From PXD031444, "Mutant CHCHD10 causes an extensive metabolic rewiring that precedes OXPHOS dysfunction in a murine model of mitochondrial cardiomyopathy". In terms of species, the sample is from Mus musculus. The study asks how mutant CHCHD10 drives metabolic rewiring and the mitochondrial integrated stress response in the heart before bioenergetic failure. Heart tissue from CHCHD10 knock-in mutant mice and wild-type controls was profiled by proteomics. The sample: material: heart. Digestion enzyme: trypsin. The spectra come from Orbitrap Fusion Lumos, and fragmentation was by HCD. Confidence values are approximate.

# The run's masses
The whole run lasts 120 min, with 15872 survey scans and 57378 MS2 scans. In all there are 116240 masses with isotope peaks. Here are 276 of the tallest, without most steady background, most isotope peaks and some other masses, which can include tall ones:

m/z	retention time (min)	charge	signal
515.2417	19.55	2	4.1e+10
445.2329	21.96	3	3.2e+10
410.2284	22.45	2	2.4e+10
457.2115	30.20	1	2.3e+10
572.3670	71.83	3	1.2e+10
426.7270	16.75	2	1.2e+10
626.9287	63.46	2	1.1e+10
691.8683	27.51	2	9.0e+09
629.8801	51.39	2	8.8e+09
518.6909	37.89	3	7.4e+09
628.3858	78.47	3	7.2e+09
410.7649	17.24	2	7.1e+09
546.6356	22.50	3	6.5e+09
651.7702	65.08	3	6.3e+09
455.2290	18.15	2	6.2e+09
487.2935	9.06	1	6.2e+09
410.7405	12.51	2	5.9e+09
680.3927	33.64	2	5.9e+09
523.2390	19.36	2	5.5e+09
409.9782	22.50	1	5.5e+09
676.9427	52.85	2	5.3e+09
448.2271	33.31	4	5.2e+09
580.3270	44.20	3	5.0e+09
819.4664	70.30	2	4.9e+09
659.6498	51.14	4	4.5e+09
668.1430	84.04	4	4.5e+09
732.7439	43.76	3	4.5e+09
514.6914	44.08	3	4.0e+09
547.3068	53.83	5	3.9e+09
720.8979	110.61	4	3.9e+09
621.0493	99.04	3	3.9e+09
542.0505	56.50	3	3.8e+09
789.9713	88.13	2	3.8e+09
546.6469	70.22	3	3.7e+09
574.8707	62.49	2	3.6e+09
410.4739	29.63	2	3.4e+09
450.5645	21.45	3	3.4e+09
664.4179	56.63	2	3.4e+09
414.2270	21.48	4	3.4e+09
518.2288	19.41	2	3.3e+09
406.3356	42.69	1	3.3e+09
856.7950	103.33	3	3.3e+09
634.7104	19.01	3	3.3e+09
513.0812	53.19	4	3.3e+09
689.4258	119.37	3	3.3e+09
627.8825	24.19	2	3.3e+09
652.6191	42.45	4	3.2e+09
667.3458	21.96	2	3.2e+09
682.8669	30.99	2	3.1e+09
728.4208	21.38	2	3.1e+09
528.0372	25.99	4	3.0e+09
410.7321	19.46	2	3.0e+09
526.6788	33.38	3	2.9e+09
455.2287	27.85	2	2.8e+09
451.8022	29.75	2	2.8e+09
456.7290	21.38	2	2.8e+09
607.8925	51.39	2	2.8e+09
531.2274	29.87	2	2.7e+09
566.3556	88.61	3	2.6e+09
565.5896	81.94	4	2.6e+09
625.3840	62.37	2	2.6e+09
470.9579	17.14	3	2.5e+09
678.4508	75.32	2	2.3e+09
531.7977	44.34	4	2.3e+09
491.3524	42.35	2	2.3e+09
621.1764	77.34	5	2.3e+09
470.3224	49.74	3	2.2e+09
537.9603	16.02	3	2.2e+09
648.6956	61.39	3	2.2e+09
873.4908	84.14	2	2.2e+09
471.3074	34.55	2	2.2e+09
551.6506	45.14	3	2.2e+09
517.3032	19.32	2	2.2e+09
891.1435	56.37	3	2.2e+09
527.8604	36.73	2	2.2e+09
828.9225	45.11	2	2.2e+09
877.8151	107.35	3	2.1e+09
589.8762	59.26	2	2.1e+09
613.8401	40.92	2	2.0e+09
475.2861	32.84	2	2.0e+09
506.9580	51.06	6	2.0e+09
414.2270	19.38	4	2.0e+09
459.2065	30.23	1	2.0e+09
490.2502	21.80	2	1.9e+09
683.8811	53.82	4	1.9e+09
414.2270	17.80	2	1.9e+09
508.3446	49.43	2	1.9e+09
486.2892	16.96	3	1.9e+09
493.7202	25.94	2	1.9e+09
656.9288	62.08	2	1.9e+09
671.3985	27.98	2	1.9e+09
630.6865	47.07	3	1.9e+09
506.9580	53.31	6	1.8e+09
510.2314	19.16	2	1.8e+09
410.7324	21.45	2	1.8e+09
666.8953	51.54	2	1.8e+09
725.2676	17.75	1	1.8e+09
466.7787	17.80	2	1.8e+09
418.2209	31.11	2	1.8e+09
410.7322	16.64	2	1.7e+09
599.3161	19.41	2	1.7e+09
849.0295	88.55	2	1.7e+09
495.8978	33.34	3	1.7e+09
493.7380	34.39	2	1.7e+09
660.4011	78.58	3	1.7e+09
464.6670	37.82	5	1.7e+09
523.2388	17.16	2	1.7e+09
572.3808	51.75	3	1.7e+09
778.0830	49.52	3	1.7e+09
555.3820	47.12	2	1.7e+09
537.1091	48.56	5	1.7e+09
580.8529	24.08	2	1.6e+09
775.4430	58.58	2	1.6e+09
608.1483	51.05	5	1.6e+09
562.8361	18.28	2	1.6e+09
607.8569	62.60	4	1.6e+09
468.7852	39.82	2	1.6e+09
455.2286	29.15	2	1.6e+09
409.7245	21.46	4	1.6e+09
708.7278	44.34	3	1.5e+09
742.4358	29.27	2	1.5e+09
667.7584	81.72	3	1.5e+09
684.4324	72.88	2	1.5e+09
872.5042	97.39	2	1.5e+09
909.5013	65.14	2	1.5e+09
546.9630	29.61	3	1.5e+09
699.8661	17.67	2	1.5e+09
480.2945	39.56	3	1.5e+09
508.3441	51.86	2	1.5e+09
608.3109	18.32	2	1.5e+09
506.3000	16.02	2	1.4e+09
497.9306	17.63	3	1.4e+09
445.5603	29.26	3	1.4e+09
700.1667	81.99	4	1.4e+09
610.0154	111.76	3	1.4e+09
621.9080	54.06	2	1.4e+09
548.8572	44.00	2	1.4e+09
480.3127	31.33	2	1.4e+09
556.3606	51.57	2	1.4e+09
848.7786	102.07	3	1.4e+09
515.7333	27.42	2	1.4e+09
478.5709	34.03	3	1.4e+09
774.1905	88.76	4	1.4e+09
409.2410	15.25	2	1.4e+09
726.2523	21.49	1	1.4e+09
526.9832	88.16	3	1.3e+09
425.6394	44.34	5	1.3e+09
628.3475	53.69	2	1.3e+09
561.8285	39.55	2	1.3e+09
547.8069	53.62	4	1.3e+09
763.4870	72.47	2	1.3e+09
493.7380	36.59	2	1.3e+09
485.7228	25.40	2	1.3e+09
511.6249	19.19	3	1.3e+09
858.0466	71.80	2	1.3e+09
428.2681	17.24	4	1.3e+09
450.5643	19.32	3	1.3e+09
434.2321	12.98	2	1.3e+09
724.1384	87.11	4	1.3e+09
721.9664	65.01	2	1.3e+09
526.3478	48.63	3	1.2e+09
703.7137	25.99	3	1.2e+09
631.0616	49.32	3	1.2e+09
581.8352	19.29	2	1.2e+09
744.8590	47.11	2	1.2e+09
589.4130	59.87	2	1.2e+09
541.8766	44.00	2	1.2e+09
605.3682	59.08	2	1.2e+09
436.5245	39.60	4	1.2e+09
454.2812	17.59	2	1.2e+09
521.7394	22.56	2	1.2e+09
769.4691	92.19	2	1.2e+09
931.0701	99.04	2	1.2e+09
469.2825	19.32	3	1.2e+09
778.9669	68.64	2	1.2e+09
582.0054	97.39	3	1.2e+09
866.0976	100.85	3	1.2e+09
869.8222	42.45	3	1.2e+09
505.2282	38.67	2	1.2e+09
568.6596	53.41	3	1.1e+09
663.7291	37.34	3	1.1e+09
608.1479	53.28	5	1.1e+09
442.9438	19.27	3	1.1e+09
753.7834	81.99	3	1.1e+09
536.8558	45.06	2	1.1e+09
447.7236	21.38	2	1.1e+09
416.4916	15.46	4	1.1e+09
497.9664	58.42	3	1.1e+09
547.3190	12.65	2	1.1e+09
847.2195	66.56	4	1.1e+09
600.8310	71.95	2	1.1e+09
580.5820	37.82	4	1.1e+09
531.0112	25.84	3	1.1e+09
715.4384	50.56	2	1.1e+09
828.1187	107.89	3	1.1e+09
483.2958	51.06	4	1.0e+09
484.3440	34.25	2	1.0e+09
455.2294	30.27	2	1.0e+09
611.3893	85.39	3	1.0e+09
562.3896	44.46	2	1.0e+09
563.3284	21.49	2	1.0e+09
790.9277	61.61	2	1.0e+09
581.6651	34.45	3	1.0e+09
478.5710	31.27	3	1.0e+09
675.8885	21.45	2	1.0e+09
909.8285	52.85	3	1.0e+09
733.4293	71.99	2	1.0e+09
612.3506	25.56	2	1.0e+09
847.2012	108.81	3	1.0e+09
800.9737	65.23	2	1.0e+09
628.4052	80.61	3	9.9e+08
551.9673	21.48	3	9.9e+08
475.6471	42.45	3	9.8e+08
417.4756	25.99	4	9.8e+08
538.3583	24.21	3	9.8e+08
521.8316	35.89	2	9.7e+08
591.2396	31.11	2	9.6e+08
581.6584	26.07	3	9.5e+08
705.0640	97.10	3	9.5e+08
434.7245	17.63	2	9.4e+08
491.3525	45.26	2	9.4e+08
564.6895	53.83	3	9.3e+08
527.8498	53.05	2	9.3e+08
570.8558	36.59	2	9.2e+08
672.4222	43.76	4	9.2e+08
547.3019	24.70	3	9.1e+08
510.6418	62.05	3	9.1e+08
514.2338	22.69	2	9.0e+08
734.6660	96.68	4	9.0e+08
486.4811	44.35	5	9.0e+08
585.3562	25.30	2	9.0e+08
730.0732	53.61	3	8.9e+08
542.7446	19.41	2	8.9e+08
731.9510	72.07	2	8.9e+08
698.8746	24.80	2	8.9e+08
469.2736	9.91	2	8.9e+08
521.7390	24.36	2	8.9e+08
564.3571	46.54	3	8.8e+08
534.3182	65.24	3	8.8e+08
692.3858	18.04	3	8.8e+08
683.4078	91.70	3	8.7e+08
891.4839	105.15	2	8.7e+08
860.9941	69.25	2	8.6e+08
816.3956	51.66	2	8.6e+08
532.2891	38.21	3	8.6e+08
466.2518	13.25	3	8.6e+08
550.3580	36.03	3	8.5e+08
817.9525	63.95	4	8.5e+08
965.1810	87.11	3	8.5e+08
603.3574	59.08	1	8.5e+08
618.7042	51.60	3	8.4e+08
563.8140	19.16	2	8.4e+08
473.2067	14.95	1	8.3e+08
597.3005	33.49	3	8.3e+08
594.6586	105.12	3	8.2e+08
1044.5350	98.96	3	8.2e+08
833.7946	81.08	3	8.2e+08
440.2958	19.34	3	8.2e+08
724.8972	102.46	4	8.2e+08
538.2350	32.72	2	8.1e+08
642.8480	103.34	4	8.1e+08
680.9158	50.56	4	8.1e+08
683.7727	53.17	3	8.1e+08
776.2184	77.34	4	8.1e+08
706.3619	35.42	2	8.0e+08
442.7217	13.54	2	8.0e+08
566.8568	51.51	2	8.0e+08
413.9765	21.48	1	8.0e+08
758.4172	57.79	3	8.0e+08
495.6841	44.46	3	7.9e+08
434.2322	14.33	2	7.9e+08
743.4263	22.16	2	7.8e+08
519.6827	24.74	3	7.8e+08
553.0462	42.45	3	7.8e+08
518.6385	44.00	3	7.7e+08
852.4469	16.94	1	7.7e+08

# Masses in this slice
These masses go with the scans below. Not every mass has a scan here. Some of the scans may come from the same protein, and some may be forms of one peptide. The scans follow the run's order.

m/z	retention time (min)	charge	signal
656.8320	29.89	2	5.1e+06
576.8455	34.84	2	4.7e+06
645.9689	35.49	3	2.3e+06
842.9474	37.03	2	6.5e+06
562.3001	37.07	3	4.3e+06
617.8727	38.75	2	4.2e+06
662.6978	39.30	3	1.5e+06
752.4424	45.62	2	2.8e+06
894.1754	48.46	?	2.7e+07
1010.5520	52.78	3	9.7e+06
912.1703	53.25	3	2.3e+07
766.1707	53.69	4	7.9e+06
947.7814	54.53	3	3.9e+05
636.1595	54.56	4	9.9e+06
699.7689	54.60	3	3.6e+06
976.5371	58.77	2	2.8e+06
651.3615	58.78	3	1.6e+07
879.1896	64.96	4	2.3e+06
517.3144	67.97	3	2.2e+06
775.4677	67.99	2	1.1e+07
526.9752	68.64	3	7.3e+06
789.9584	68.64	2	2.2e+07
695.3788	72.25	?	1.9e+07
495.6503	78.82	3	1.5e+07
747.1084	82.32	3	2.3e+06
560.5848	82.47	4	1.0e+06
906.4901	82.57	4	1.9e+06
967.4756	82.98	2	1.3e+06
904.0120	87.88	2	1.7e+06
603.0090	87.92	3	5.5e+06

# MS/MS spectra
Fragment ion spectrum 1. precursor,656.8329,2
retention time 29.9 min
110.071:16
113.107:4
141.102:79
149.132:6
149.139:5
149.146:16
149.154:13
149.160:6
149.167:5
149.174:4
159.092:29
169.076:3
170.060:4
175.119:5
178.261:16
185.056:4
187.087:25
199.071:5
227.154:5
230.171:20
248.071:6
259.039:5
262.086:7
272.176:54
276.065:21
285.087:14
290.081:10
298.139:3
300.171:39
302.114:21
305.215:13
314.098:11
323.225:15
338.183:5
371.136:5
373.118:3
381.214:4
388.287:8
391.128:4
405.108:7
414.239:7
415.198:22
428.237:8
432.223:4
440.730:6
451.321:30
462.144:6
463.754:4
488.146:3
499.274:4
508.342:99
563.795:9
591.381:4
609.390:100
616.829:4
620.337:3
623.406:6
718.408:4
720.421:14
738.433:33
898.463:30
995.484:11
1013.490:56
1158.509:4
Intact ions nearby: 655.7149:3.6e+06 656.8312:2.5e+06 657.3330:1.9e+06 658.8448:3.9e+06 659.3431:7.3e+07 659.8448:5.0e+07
Sequence: LWDC(cam)ETGK(tmtpro)
Assignment confidence: 0.99
Matched peaks: y1+ at 451.321, y2+ at 508.342, y3+ at 609.390, y4+ at 738.433, y5+ at 898.463, y6+ at 1013.490, b2+ at 300.171, b3+ at 415.198, y3-H2O+ at 591.381, y4-H2O+ at 720.421, y5-H2O++ at 440.730, y6-H2O+ at 995.484, a2+ at 272.176, int. DC(cam)-CO at 248.071, int. C(cam)E-CO at 262.086, int. DC(cam) at 276.065, int. C(cam)E at 290.081, int. WD at 302.114, int. C(cam)ET-H2O at 373.118, int. C(cam)ET at 391.128, int. DC(cam)E at 405.108, int. WDC(cam) at 462.144, immonium W at 159.092, whole tag at 305.215

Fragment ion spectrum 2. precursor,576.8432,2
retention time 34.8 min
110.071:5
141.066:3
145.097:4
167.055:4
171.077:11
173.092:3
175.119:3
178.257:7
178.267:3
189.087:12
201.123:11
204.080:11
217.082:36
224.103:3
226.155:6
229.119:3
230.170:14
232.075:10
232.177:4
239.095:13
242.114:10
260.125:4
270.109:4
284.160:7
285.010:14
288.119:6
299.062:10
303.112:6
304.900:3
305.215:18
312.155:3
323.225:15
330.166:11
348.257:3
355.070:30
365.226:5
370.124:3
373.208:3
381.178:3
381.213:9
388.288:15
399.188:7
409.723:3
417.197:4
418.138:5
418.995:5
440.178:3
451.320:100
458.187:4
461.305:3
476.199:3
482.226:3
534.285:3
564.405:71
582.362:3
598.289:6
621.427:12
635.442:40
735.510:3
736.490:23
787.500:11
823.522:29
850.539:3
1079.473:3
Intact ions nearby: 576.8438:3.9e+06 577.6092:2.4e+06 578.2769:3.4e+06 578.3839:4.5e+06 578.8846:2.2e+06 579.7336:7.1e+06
Sequence: TDISTALK(tmtpro)
Assignment confidence: 0.98
Matched peaks: y1+ at 451.320, y2+ at 564.405, y3+ at 635.442, y4+ at 736.490, y5+ at 823.522, b2+ at 217.082, b3+ at 330.166, b4+ at 417.197, b3-H2O+ at 312.155, b4-H2O+ at 399.188, a2+ at 189.087, int. TA-CO at 145.097, int. TA at 173.092, int. IS at 201.123, int. DI at 229.119, int. STA-H2O at 242.114, int. STA at 260.125, int. ISTA at 373.208, whole tag at 305.215

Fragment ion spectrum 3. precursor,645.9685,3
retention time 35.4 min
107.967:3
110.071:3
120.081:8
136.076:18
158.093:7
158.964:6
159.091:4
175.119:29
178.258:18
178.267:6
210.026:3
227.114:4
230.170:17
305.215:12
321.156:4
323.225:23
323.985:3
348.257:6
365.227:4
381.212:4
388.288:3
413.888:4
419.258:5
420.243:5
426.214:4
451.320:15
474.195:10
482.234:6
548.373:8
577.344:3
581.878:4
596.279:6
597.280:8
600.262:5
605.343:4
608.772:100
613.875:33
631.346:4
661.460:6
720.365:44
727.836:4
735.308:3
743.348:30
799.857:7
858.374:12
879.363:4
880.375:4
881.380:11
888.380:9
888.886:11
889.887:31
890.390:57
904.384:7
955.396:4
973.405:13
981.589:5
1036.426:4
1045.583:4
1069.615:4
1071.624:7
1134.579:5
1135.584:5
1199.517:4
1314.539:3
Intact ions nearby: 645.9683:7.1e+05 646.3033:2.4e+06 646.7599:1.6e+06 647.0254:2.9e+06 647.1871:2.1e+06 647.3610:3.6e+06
Sequence: (tmtpro)-GGWDSRDDFNSGYR
Assignment confidence: 0.99
Matched peaks: y1+ at 175.119, y4+ at 482.234, y5+ at 596.279, y6+ at 743.348, y7+ at 858.374, y8+ at 973.405, y10++ at 608.772, b2+ at 419.258, b3+ at 605.343, b4+ at 720.365, b8++ at 597.280, b10++ at 727.836, b12++ at 799.857, y1-NH3+ at 158.093, y2-NH3+ at 321.156, y8-H2O+ at 955.396, y10-NH3+ at 1199.517, y10-NH3++ at 600.262, y11-NH3+ at 1314.539, a3+ at 577.344, int. DSRD at 474.195, immonium F at 120.081, immonium Y at 136.076, immonium W at 159.091, whole tag at 305.215

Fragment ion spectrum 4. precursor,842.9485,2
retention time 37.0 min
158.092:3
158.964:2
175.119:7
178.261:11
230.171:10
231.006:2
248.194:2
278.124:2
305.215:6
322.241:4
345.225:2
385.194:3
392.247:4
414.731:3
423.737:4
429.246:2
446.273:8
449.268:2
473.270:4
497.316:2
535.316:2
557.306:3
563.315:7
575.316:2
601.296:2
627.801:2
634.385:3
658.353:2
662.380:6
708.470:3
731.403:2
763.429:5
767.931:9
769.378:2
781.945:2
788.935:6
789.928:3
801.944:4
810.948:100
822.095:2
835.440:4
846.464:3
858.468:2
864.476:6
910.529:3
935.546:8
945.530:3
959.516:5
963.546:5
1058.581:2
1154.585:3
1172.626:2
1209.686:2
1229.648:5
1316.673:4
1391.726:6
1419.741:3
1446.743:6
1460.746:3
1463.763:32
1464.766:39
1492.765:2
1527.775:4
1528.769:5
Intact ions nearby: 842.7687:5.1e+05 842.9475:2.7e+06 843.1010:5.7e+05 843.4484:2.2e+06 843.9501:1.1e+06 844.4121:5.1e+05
Sequence: (tmtpro)-SGNVTTVM(ox)ETIGR
Assignment confidence: 0.99
Matched peaks: y1+ at 175.119, y3+ at 345.225, y4+ at 446.273, y5+ at 575.316, b1+ at 392.247, b2+ at 449.268, b3+ at 563.315, b4+ at 662.380, b5+ at 763.429, b6+ at 864.476, b7+ at 963.546, y1-NH3+ at 158.092, y4-NH3+ at 429.246, y5-H2O+ at 557.306, y6-CH4SO+ at 658.353, y8-CH4SO+ at 858.468, y9-CH4SO+ at 959.516, y10-CH4SO+ at 1058.581, y11-CH4SO+ at 1172.626, y12-CH4SO+ at 1229.648, b6-H2O+ at 846.464, b7-H2O+ at 945.530, b12-H2O+ at 1492.765, a3+ at 535.316, a4+ at 634.385, a7+ at 935.546, parent-CH4SO++ at 810.948, whole tag at 305.215

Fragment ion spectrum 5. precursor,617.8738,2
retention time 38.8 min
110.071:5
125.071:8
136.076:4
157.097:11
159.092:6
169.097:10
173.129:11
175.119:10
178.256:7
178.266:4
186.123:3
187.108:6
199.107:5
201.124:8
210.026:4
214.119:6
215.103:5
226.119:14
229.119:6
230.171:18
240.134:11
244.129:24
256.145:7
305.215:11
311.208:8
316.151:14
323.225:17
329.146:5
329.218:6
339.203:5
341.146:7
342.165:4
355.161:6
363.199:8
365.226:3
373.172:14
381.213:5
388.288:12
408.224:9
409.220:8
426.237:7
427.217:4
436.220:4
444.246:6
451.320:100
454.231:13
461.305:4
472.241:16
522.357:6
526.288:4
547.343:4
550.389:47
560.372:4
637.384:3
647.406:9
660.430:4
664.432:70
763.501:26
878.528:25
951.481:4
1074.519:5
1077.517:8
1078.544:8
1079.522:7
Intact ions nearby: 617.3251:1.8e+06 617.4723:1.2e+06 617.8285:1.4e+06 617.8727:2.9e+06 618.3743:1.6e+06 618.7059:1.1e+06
Sequence: VGSLDVNVK(tmtpro)
Assignment confidence: 0.99
Matched peaks: y1+ at 451.320, y2+ at 550.389, y3+ at 664.432, y4+ at 763.501, y5+ at 878.528, b2+ at 157.097, b3+ at 244.129, b5+ at 472.241, y3-NH3+ at 647.406, b3-H2O+ at 226.119, b4-H2O+ at 339.203, b5-H2O+ at 454.231, a5+ at 444.246, int. SL-CO at 173.129, int. VN-CO at 186.123, int. DV-CO at 187.108, int. SL at 201.124, int. VN at 214.119, int. DV at 215.103, int. LD at 229.119, int. SLD at 316.151, int. DVN at 329.146, int. GSLD at 373.172, whole tag at 305.215

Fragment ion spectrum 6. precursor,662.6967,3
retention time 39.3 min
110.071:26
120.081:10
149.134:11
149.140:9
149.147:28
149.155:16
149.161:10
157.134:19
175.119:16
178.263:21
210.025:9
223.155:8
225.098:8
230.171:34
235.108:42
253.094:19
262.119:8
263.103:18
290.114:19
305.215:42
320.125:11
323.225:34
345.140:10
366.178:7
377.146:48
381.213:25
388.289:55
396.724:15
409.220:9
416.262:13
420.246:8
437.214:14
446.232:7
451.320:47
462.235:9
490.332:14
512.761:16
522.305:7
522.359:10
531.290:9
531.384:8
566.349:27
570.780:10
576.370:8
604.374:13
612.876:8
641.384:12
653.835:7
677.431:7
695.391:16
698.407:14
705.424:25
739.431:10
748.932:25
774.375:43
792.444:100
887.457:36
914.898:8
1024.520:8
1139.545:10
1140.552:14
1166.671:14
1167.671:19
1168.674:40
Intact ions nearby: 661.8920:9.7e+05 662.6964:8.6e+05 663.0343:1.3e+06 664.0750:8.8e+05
Sequence: DFGGITNGK(tmtpro)PEDK(tmtpro)
Assignment confidence: 0.99
Matched peaks: y1+ at 451.320, y2+ at 566.349, y3+ at 695.391, y4+ at 792.444, y4++ at 396.724, y5++ at 612.876, y6++ at 641.384, y7++ at 698.407, y8++ at 748.932, b2+ at 263.103, b3+ at 320.125, b4+ at 377.146, a2+ at 235.108, int. FGG at 262.119, int. NGK(tmtpro) at 604.374, int. TNGK(tmtpro) at 705.424, immonium F at 120.081, whole tag at 305.215

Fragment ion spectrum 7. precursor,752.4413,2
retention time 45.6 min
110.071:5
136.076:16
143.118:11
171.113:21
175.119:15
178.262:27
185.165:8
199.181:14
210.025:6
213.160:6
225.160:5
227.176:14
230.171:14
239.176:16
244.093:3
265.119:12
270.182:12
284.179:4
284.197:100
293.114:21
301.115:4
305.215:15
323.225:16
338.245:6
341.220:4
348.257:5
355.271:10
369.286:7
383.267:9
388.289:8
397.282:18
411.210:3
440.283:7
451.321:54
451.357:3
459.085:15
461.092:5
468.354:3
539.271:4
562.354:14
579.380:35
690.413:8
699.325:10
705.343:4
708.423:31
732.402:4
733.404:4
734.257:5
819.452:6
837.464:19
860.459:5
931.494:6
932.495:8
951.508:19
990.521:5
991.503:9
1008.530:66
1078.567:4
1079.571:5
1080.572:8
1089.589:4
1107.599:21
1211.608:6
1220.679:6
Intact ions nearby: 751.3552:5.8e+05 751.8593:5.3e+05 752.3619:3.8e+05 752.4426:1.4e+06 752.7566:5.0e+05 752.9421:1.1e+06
Sequence: GIILVGNEEQK(tmtpro)
Assignment confidence: 0.99
Matched peaks: y1+ at 451.321, y2+ at 579.380, y3+ at 708.423, y4+ at 837.464, y5+ at 951.508, y6+ at 1008.530, y7+ at 1107.599, y8+ at 1220.679, b2+ at 171.113, b3+ at 284.197, b4+ at 397.282, y2-NH3+ at 562.354, y3-H2O+ at 690.413, y4-H2O+ at 819.452, y6-H2O+ at 990.521, y6-NH3+ at 991.503, y7-H2O+ at 1089.589, a2+ at 143.118, a4+ at 369.286, int. LV-CO at 185.165, int. II-CO at 199.181, int. LV at 213.160, int. II at 227.176, int. NE at 244.093, int. LVG at 270.182, int. GNE at 301.115, int. ILVG at 383.267, whole tag at 305.215

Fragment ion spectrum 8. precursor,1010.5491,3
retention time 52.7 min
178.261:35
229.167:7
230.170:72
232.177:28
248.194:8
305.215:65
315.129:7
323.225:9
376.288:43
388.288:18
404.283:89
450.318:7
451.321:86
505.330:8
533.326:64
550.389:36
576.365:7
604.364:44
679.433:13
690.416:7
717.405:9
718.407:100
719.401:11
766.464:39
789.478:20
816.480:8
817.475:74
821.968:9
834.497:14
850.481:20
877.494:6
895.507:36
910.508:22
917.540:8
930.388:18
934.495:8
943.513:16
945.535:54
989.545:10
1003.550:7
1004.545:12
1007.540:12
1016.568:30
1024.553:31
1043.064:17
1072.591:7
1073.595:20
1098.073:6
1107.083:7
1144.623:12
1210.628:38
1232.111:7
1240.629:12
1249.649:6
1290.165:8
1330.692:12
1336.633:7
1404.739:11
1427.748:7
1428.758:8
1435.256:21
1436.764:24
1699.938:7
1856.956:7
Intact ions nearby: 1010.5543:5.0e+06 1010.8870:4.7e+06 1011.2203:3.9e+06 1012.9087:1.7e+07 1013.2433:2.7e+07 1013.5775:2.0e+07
Sequence: (tmtpro)-VEANVQAGAGEGK(tmtpro)WEESEVK(tmtpro)
Assignment confidence: 0.99
Matched peaks: y1+ at 451.321, y2+ at 550.389, y3+ at 679.433, y4+ at 766.464, y5+ at 895.507, y6+ at 1024.553, y7+ at 1210.628, y8++ at 821.968, y9+ at 1699.938, y9++ at 850.481, y11++ at 943.513, y13++ at 1007.540, y14++ at 1043.064, y15++ at 1107.083, b1+ at 404.283, b2+ at 533.326, b3+ at 604.364, b4+ at 718.407, b5+ at 817.475, b6+ at 945.535, b7+ at 1016.568, b8+ at 1073.595, b9+ at 1144.623, b11+ at 1330.692, b13++ at 910.508, b14++ at 1003.550, b18++ at 1240.629, b19++ at 1290.165, y5-H2O+ at 877.494, y15-H2O++ at 1098.073, b18-NH3++ at 1232.111, a1+ at 376.288, a2+ at 505.330, a3+ at 576.365, a4+ at 690.416, a5+ at 789.478, a6+ at 917.540, parent-H2O+++ at 1004.545, int. EAN at 315.129, whole tag at 305.215

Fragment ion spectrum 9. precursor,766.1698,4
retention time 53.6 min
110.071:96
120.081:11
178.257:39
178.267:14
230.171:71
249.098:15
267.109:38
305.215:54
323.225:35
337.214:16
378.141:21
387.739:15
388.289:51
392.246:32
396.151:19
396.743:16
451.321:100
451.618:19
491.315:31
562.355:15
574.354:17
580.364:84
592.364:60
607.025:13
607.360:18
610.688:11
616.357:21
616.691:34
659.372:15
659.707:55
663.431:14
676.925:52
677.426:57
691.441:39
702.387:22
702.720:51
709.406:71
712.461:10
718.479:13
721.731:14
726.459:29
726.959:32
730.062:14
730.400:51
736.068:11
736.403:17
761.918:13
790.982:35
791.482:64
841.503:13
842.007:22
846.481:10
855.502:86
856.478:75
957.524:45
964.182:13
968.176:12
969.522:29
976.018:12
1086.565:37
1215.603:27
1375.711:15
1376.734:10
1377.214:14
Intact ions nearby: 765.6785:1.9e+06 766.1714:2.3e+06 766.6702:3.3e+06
Sequence: (tmtpro)-SVTVTQK(tmtpro)VEEHEETFEEK(tmtpro)
Assignment confidence: 0.99
Matched peaks: y1+ at 451.321, y2+ at 580.364, y3+ at 709.406, y4+ at 856.478, y5+ at 957.524, y6+ at 1086.565, y7+ at 1215.603, b1+ at 392.246, b2+ at 491.315, b3+ at 592.364, b7++ at 676.925, b8++ at 726.459, b9++ at 790.982, b10++ at 855.502, b11+++ at 616.357, b12+++ at 659.372, b13+++ at 702.387, b14+++ at 736.068, y2-H2O+ at 562.355, b3-H2O+ at 574.354, parent-NH3++++ at 761.918, int. EH-H2O at 249.098, int. EH at 267.109, int. EEH-H2O at 378.141, int. EEH at 396.151, immonium H at 110.071, immonium F at 120.081, whole tag at 305.215, b11+++ M+1 at 616.691, b7++ M+1 at 677.426, b13+++ M+1 at 702.720, b8++ M+1 at 726.959, b14+++ M+1 at 736.403, b9++ M+1 at 791.482

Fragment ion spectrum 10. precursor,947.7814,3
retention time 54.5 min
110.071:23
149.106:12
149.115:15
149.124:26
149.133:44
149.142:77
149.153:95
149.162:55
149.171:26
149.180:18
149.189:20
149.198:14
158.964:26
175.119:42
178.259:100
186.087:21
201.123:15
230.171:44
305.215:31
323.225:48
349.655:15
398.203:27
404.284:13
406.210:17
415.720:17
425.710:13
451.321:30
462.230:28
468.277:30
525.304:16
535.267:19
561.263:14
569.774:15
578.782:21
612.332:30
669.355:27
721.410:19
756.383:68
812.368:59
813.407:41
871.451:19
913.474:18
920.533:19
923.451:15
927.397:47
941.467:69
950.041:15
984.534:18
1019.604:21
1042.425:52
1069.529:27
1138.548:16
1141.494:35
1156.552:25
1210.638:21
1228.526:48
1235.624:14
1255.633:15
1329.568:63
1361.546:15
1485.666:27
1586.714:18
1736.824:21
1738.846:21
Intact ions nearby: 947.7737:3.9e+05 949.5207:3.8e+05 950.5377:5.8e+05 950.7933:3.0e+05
Sequence: (tmtpro)-YGSGSGQQSVTGVTSVDDSNSYWR
Assignment confidence: 0.99
Matched peaks: y1+ at 175.119, y6+ at 812.368, y7+ at 927.397, y8+ at 1042.425, y9+ at 1141.494, y10+ at 1228.526, y11+ at 1329.568, y13+ at 1485.666, y14+ at 1586.714, b1+ at 468.277, b2+ at 525.304, b3+ at 612.332, b4+ at 669.355, b5+ at 756.383, b6+ at 813.407, b7+ at 941.467, b8+ at 1069.529, b9+ at 1156.552, b10+ at 1255.633, b7-H2O+ at 923.451, b9-H2O+ at 1138.548, a7+ at 913.474, whole tag at 305.215

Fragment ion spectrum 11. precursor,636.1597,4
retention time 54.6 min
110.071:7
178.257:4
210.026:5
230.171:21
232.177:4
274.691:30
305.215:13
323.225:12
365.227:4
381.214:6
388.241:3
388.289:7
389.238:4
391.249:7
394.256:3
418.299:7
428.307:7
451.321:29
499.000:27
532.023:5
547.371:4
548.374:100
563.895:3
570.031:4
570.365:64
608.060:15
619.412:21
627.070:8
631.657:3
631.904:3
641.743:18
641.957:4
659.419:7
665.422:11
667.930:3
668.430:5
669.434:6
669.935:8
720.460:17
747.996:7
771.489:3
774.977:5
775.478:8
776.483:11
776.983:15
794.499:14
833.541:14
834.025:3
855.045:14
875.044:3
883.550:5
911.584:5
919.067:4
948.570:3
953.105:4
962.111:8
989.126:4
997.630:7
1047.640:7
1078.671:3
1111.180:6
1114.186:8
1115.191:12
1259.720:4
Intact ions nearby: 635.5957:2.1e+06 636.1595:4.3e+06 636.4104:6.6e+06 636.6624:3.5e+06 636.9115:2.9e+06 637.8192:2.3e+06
Sequence: (tmtpro)-LK(tmtpro)K(tmtpro)PDVDITAPK(tmtpro)
Assignment confidence: 0.99
Matched peaks: y1+ at 451.321, y2+ at 548.374, y2++ at 274.691, y3+ at 619.412, y4+ at 720.460, y5+ at 833.541, y6+ at 948.570, y7+ at 1047.640, y9+ at 1259.720, b1+ at 418.299, b3++ at 641.957, b3+++ at 428.307, b5++ at 747.996, b5+++ at 499.000, b6+++ at 532.023, b7++ at 855.045, b7+++ at 570.365, b8++ at 911.584, b8+++ at 608.060, b9++ at 962.111, b9+++ at 641.743, b10++ at 997.630, b10+++ at 665.422, b9-H2O++ at 953.105, parent-H2O++++ at 631.657, parent-NH3++++ at 631.904, whole tag at 305.215

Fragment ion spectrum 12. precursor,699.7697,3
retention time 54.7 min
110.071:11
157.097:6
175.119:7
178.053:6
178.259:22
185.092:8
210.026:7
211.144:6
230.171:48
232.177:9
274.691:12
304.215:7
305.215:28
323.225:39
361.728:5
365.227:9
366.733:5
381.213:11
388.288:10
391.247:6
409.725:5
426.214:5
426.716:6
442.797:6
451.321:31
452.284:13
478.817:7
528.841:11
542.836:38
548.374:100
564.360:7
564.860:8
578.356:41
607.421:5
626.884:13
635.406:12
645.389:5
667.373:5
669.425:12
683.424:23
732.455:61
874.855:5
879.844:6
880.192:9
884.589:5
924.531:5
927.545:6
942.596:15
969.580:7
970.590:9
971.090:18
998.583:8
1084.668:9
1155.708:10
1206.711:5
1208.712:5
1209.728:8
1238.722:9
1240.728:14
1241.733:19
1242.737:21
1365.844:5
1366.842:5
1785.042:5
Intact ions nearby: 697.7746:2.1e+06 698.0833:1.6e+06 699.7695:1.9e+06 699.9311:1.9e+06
Sequence: (tmtpro)-FK(tmtpro)AEAPLPSPK(tmtpro)
Assignment confidence: 0.99
Matched peaks: y1+ at 451.321, y2+ at 548.374, y2++ at 274.691, y3+ at 635.406, y4+ at 732.455, y4++ at 366.733, y6+ at 942.596, b1+ at 452.284, b2+ at 884.589, b2++ at 442.797, b4+ at 1084.668, b4++ at 542.836, b5+ at 1155.708, b5++ at 578.356, b6++ at 626.884, b7+ at 1365.844, b7++ at 683.424, int. PS-CO at 157.097, int. PS at 185.092, int. PL at 211.144, whole tag at 305.215, b7+ M+1 at 1366.842

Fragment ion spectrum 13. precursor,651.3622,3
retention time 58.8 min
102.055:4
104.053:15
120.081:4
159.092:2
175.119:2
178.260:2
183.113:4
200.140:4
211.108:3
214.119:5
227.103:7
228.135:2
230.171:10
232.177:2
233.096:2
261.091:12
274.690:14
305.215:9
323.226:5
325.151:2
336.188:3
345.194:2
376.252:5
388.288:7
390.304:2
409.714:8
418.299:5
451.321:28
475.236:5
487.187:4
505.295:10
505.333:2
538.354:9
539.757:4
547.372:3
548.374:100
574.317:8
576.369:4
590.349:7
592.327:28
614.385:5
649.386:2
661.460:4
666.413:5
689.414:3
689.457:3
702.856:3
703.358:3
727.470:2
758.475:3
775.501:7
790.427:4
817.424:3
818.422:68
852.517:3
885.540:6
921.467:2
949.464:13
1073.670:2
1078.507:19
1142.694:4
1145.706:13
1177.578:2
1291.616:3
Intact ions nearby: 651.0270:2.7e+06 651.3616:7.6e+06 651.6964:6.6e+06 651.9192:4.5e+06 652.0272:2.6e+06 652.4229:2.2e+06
Sequence: (tmtpro)-AESPEMEVNLPK(tmtpro)
Assignment confidence: 0.99
Matched peaks: y1+ at 451.321, y2+ at 548.374, y2++ at 274.690, y3+ at 661.460, y4+ at 775.501, b1+ at 376.252, b2+ at 505.295, b3+ at 592.327, b5+ at 818.422, b6+ at 949.464, b7+ at 1078.507, b8+ at 1177.578, b9+ at 1291.616, y4-NH3+ at 758.475, b3-H2O+ at 574.317, a5+ at 790.427, a6+ at 921.467, int. NL-CO at 200.140, int. VN at 214.119, int. PE at 227.103, int. NL at 228.135, int. EM-CO at 233.096, int. EM at 261.091, int. PEME at 487.187, immonium E at 102.055, immonium M at 104.053, whole tag at 305.215

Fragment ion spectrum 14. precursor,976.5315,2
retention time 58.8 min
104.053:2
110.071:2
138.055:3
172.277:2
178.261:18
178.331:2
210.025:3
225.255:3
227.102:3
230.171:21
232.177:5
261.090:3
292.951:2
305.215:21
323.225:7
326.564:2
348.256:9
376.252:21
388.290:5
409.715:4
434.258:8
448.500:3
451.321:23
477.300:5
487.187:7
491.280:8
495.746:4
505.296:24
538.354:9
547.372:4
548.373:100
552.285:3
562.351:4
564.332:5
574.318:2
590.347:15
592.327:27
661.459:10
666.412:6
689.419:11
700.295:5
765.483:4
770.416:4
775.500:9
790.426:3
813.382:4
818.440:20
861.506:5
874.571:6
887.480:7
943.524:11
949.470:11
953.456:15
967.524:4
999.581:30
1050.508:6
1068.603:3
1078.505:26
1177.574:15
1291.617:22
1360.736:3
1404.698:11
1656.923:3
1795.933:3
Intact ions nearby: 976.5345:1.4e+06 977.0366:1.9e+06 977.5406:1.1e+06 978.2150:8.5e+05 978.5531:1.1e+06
Same neutral mass as scan 13, at another charge and at about the same time. Shared peaks include scan 13's b6+, b7+, b8+, b9+, y1+, y2+, y3+ and y4+.
Sequence: (tmtpro)-AESPEMEVNLPK(tmtpro)
Assignment confidence: 0.90
Matched peaks: y1+ at 451.321, y2+ at 548.373, y3+ at 661.459, y4+ at 775.500, y5+ at 874.571, y9+ at 1360.736, b1+ at 376.252, b2+ at 505.296, b3+ at 592.327, b6+ at 949.470, b7+ at 1078.505, b8+ at 1177.574, b9+ at 1291.617, b10+ at 1404.698, b3-H2O+ at 574.318, a1+ at 348.256, a2+ at 477.300, a3+ at 564.332, a7+ at 1050.508, parent-H2O++ at 967.524, int. PE at 227.102, int. EM at 261.090, int. PEME at 487.187, int. PEMEVN at 700.295, immonium M at 104.053, whole tag at 305.215

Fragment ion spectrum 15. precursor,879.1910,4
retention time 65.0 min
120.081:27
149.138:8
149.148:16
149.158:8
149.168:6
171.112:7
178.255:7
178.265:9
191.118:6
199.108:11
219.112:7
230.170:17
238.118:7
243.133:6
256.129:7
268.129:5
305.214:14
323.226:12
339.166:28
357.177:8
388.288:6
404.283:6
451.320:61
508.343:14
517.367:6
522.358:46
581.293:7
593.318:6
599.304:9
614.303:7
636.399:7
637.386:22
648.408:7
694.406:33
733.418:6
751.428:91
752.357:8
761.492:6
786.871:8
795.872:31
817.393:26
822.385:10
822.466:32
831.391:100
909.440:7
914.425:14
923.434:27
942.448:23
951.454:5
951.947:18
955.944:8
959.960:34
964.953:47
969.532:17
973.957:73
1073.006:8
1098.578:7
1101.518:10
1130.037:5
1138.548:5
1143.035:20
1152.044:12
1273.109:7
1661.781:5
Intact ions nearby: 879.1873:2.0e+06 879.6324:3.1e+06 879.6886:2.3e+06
Sequence: (tmtpro)-SNSFSDEREFSAPSTPTGTLEFAGGDAK(tmtpro)
Assignment confidence: 0.99
Matched peaks: y1+ at 451.320, y2+ at 522.358, y3+ at 637.386, y4+ at 694.406, y5+ at 751.428, y6+ at 822.466, y7+ at 969.532, y8+ at 1098.578, b3+ at 593.318, b6+ at 942.448, b8++ at 614.303, b10++ at 752.357, b11++ at 795.872, b12+ at 1661.781, b12++ at 831.391, b14++ at 923.434, b15++ at 973.957, b17++ at 1073.006, b18++ at 1101.518, b19++ at 1152.044, b21++ at 1273.109, y5-H2O+ at 733.418, b11-H2O++ at 786.871, b12-H2O++ at 822.385, b14-H2O++ at 914.425, b15-H2O++ at 964.953, b19-H2O++ at 1143.035, int. TP-CO at 171.112, int. FA-CO at 191.118, int. TP at 199.108, int. FA at 219.112, int. SAP-H2O at 238.118, int. LE at 243.133, int. SAP at 256.129, int. APST at 357.177, int. PTGTLE at 599.304, immonium F at 120.081, whole tag at 305.214

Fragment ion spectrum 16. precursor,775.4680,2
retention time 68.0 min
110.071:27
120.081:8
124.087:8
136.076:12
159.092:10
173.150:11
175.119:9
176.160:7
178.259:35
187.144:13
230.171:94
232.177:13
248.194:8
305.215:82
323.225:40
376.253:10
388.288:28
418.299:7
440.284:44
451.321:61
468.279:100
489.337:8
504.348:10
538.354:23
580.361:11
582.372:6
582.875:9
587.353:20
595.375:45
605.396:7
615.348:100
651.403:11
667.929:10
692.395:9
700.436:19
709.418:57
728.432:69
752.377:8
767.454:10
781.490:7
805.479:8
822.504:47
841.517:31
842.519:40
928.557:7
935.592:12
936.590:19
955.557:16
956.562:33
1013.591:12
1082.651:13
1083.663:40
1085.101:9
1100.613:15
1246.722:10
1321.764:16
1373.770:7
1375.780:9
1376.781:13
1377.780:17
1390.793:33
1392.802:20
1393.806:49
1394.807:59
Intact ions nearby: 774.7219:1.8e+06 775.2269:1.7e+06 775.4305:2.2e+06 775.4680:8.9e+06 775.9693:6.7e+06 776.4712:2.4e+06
Sequence: (tmtpro)-YFILNGSK(tmtpro)
Assignment confidence: 0.99
Matched peaks: y1+ at 451.321, y2+ at 538.354, y3+ at 595.375, y4+ at 709.418, y5+ at 822.504, y6+ at 935.592, y7+ at 1082.651, b1+ at 468.279, b2+ at 615.348, b3+ at 728.432, b4+ at 841.517, b5+ at 955.557, y4-NH3+ at 692.395, y5-NH3+ at 805.479, a1+ at 440.284, a2+ at 587.353, a3+ at 700.436, immonium F at 120.081, immonium Y at 136.076, whole tag at 305.215

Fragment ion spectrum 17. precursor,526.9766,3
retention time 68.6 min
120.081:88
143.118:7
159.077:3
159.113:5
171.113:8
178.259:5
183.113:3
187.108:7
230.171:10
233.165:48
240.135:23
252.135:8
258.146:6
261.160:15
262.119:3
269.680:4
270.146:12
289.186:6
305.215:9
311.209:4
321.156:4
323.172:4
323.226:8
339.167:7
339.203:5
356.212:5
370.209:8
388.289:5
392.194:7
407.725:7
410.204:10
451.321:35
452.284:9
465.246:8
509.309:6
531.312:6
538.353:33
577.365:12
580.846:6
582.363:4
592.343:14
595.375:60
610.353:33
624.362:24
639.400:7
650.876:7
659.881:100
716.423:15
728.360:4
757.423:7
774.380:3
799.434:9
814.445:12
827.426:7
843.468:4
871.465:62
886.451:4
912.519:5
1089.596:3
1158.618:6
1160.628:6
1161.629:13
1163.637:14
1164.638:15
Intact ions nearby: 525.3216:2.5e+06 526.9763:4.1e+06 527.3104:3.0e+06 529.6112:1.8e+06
Sequence: (tmtpro)-FGTFGGLGSK(tmtpro)
Assignment confidence: 0.99
Matched peaks: y1+ at 451.321, y2+ at 538.353, y2++ at 269.680, y3+ at 595.375, b1+ at 452.284, b2+ at 509.309, b3+ at 610.353, b4+ at 757.423, b5+ at 814.445, b6+ at 871.465, y3-H2O+ at 577.365, y3-H2O++ at 289.186, b3-H2O+ at 592.343, a3+ at 582.363, a6+ at 843.468, int. GL-CO at 143.118, int. GT at 159.077, int. GL at 171.113, int. LGS-H2O at 240.135, int. LGS at 258.146, int. FGG at 262.119, immonium F at 120.081, whole tag at 305.215

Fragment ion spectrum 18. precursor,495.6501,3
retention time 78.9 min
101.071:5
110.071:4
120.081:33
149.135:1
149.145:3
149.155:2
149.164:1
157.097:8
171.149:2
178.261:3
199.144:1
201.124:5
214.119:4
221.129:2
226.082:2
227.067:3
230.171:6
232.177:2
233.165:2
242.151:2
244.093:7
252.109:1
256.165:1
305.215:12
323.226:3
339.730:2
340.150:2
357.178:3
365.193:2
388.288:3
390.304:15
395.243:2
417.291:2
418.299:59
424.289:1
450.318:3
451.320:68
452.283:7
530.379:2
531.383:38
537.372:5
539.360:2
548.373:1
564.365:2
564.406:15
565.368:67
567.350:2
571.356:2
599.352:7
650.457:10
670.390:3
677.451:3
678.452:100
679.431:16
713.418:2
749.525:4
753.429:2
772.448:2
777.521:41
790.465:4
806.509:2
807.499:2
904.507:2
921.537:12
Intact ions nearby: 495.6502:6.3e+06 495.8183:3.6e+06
Sequence: (tmtpro)-IFLQDIK(tmtpro)
Assignment confidence: 0.99
Matched peaks: y1+ at 451.320, y2+ at 564.406, y3+ at 679.431, b1+ at 418.299, b2+ at 565.368, b3+ at 678.452, b4+ at 806.509, b5+ at 921.537, y4-NH3+ at 790.465, y4-H2O++ at 395.243, b5-NH3+ at 904.507, a1+ at 390.304, a2+ at 537.372, a3+ at 650.457, int. LQ at 242.151, int. QD at 244.093, int. LQD at 357.178, immonium Q at 101.071, immonium F at 120.081, whole tag at 305.215

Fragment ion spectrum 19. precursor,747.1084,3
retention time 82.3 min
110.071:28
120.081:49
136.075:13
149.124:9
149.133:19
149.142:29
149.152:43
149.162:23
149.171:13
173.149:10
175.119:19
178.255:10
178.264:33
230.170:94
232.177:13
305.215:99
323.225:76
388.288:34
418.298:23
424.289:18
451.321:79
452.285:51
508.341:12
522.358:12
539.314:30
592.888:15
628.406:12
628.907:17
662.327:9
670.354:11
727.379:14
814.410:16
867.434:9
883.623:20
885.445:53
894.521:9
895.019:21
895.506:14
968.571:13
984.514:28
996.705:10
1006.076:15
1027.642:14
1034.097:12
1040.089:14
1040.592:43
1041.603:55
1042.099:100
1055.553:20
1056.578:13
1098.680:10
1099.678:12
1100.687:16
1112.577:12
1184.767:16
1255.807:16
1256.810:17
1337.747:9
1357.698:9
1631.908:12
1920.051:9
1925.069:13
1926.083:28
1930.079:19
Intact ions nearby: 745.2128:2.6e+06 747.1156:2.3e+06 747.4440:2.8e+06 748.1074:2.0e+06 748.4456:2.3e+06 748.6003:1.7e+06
Sequence: (tmtpro)-FSMGSAVAGMLK(tmtpro)K(tmtpro)
Assignment confidence: 0.99
Matched peaks: y1+ at 451.321, y2+ at 883.623, y3+ at 996.705, y5+ at 1184.767, y5++ at 592.888, y6+ at 1255.807, y6++ at 628.406, y12++ at 894.521, b1+ at 452.285, b2+ at 539.314, b3+ at 670.354, b4+ at 727.379, b5+ at 814.410, b6+ at 885.445, b7+ at 984.514, b8+ at 1055.553, b9+ at 1112.577, b6-H2O+ at 867.434, a1+ at 424.289, immonium F at 120.081, whole tag at 305.215, y6++ M+1 at 628.907, y6+ M+1 at 1256.810

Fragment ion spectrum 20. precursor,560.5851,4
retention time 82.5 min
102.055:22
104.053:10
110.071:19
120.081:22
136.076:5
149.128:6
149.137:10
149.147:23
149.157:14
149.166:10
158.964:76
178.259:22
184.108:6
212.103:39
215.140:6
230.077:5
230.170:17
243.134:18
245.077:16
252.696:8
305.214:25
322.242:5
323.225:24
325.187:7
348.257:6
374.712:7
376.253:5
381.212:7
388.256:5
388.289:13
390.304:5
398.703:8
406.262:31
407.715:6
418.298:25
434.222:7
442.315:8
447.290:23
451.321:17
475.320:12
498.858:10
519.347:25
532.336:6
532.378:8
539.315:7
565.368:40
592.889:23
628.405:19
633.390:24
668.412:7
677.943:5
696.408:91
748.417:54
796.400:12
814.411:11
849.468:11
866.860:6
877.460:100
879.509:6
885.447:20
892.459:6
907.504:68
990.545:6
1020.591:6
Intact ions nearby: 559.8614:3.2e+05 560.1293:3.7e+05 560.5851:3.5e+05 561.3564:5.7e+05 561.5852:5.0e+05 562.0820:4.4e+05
The same neutral mass as scan 19, in a different charge state and at about the same time. Shared peaks include that scan's b2+, b5+, b6+, y1+, y5++ and y6++.
Sequence: (tmtpro)-FSMGSAVAGMLK(tmtpro)K(tmtpro)
Assignment confidence: 0.90
Matched peaks: y1+ at 451.321, y2++ at 442.315, y3++ at 498.858, y5++ at 592.889, y6++ at 628.405, y7++ at 677.943, b2+ at 539.315, b5+ at 814.411, b6+ at 885.447, b5-H2O+ at 796.400, immonium M at 104.053, immonium F at 120.081, whole tag at 305.214

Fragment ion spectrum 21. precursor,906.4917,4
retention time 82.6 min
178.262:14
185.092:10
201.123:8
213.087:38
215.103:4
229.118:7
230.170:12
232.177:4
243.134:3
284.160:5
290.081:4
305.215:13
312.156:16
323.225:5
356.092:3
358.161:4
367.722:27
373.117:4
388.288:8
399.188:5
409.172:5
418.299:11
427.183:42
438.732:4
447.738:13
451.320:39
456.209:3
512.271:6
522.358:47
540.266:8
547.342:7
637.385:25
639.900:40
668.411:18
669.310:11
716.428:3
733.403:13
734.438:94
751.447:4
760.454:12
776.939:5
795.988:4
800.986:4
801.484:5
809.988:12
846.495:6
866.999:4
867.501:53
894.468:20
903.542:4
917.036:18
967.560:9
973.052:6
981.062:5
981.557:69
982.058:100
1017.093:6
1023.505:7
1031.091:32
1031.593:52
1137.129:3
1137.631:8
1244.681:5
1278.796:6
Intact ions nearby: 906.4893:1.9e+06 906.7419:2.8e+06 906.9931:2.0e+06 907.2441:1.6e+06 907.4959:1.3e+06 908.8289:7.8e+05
Sequence: (tmtpro)-LEGELK(tmtpro)GPSVDVEVPDVDLEC(cam)PDAK(tmtpro)
Assignment confidence: 0.99
Matched peaks: y1+ at 451.320, y2+ at 522.358, y3+ at 637.385, y4+ at 734.438, y4++ at 367.722, y5+ at 894.468, y5++ at 447.738, y6+ at 1023.505, b1+ at 418.299, b2+ at 547.342, b4+ at 733.403, b5+ at 846.495, b6+ at 1278.796, b6++ at 639.900, b7++ at 668.411, b9++ at 760.454, b10++ at 809.988, b11++ at 867.501, b12++ at 917.036, b13++ at 981.557, b14++ at 1031.091, b16++ at 1137.129, y4-H2O+ at 716.428, y5-H2O++ at 438.732, b9-H2O++ at 751.447, b10-H2O++ at 800.986, b13-NH3++ at 973.052, int. PS at 185.092, int. VE-CO at 201.123, int. PD at 213.087, int. VD at 215.103, int. VE at 229.118, int. EL at 243.134, int. PSV at 284.160, int. EC(cam) at 290.081, int. VPD at 312.156, int. DLE at 358.161, int. C(cam)PD at 373.117, int. PSVD at 399.188, int. PDVD at 427.183, int. PDVDL at 540.266, int. PDVDLE at 669.310, whole tag at 305.215, b10-H2O++ M+1 at 801.484, b13++ M+1 at 982.058, b14++ M+1 at 1031.593, b16++ M+1 at 1137.631

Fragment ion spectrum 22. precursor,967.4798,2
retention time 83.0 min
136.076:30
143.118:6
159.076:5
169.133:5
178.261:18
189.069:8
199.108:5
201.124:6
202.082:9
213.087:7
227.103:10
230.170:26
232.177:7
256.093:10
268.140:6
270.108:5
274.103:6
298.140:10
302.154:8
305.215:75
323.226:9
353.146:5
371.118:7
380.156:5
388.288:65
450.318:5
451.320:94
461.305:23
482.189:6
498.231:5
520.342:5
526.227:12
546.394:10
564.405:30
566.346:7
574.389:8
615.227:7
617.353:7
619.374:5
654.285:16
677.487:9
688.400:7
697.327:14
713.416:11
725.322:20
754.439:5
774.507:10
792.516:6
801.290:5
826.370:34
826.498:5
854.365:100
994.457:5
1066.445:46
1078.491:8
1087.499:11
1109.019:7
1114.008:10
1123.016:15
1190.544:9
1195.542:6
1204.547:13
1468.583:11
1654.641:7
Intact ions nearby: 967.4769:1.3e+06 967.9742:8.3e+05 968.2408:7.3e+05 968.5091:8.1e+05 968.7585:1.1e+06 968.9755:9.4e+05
Sequence: MGAPEAGMAEYLFDK(tmtpro)
Assignment confidence: 0.60
Runners-up: another sequence or form (0.40)
Matched peaks: y1+ at 451.320, y2+ at 566.346, y3+ at 713.416, y4+ at 826.498, b2+ at 189.069, immonium Y at 136.076, whole tag at 305.215

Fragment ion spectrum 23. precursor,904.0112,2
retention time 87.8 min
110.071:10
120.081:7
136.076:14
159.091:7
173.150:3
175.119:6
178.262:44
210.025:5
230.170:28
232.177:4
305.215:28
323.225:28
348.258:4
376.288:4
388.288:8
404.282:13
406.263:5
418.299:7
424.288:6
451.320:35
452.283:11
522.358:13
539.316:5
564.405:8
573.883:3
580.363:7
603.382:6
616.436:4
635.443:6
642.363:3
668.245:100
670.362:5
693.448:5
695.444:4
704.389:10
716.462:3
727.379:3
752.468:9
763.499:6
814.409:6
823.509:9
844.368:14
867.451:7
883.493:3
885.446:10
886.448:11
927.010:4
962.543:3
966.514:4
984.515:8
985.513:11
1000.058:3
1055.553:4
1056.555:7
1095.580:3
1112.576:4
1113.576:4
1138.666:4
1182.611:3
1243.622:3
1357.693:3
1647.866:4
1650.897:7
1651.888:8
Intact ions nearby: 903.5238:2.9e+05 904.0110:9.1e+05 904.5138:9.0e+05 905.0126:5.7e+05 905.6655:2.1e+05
Compared with scan 19, the neutral mass is about 432.30 Da lighter. Shared peaks include scan 19's b3+, b4+, b5+, b6+, b7+, b8+, b9+ and y1+. Shifted by that mass: that scan's y3+ to 564.405 (y2+ here), y5+ to 752.468 (y4+ here), y6+ to 823.509 (y5+ here).
Sequence: (tmtpro)-FSMGSAVAGMLK(tmtpro)
Assignment confidence: 0.99
Matched peaks: y1+ at 451.320, y2+ at 564.405, y3+ at 695.444, y4+ at 752.468, y5+ at 823.509, b1+ at 452.283, b2+ at 539.316, b3+ at 670.362, b4+ at 727.379, b5+ at 814.409, b6+ at 885.446, b7+ at 984.515, b8+ at 1055.553, b9+ at 1112.576, b10+ at 1243.622, b7-H2O+ at 966.514, a1+ at 424.288, a3+ at 642.363, immonium F at 120.081, whole tag at 305.215, b6+ M+1 at 886.448, b9+ M+1 at 1113.576

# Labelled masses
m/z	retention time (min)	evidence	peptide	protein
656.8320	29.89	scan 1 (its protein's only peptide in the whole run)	LWDC(cam)ETGK(tmtpro)	Eif3i (rests on one peptide)
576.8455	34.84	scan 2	TDISTALK(tmtpro)	Nefm
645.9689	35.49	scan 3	(tmtpro)-GGWDSRDDFNSGYR	Eif4h
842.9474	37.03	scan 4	(tmtpro)-SGNVTTVM(ox)ETIGR	Acad9
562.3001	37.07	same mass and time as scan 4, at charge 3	(tmtpro)-SGNVTTVM(ox)ETIGR	Acad9
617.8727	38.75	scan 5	VGSLDVNVK(tmtpro)	Ahnak
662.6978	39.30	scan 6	DFGGITNGK(tmtpro)PEDK(tmtpro)	Acad9
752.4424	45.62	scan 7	GIILVGNEEQK(tmtpro)	Acad9
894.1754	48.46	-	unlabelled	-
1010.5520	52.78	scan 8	(tmtpro)-VEANVQAGAGEGK(tmtpro)WEESEVK(tmtpro)	Ahnak
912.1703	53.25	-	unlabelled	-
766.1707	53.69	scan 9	(tmtpro)-SVTVTQK(tmtpro)VEEHEETFEEK(tmtpro)	Nefm
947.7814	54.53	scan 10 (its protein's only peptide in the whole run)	(tmtpro)-YGSGSGQQSVTGVTSVDDSNSYWR	Sdf2 (rests on one peptide)
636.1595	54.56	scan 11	(tmtpro)-LK(tmtpro)K(tmtpro)PDVDITAPK(tmtpro)	Ahnak
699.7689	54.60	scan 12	(tmtpro)-FK(tmtpro)AEAPLPSPK(tmtpro)	Ahnak
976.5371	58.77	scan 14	(tmtpro)-AESPEMEVNLPK(tmtpro)	Ahnak
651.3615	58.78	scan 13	(tmtpro)-AESPEMEVNLPK(tmtpro)	Ahnak
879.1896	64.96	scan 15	(tmtpro)-SNSFSDEREFSAPSTPTGTLEFAGGDAK(tmtpro)	Ahnak
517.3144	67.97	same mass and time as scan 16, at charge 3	(tmtpro)-YFILNGSK(tmtpro)	Acad9
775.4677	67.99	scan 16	(tmtpro)-YFILNGSK(tmtpro)	Acad9
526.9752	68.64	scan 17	(tmtpro)-FGTFGGLGSK(tmtpro)	Ahnak
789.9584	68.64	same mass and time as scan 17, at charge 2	(tmtpro)-FGTFGGLGSK(tmtpro)	Ahnak
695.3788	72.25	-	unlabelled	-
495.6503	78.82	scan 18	(tmtpro)-IFLQDIK(tmtpro)	Fth1
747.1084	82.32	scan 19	(tmtpro)-FSMGSAVAGMLK(tmtpro)K(tmtpro)	Acad9
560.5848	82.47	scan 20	(tmtpro)-FSMGSAVAGMLK(tmtpro)K(tmtpro)	Acad9
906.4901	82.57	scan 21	(tmtpro)-LEGELK(tmtpro)GPSVDVEVPDVDLEC(cam)PDAK(tmtpro)	Ahnak
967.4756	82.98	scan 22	MGAPEAGMAEYLFDK(tmtpro) (uncertain)	Fth1, if the peptide is right
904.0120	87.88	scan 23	(tmtpro)-FSMGSAVAGMLK(tmtpro)	Acad9
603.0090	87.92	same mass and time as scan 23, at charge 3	(tmtpro)-FSMGSAVAGMLK(tmtpro)	Acad9

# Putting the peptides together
- Scans 2 and 9: 2 peptides of Neurofilament medium polypeptide (Nefm, P08553). These scans cover residues 262-269 and 808-825 of its 848 residues.
- Scans 4, 6, 7, 16, 19, 20 and 23: 6 peptides of Complex I assembly factor ACAD9, mitochondrial (Acad9, Q8JZN5). These scans cover residues 156-166, 208-215, 254-266, 309-321 and 461-473 of its 625 residues.
- Scans 5, 8, 11, 12, 13, 14, 15, 17 and 21: 8 peptides of AHNAK nucleoprotein (Ahnak, E9Q616). These scans cover residues 255-263, 891-902, 1992-2016, 3101-3112, 4882-4892, 5460-5479, 5553-5580 and 5588-5597 of its 5656 residues.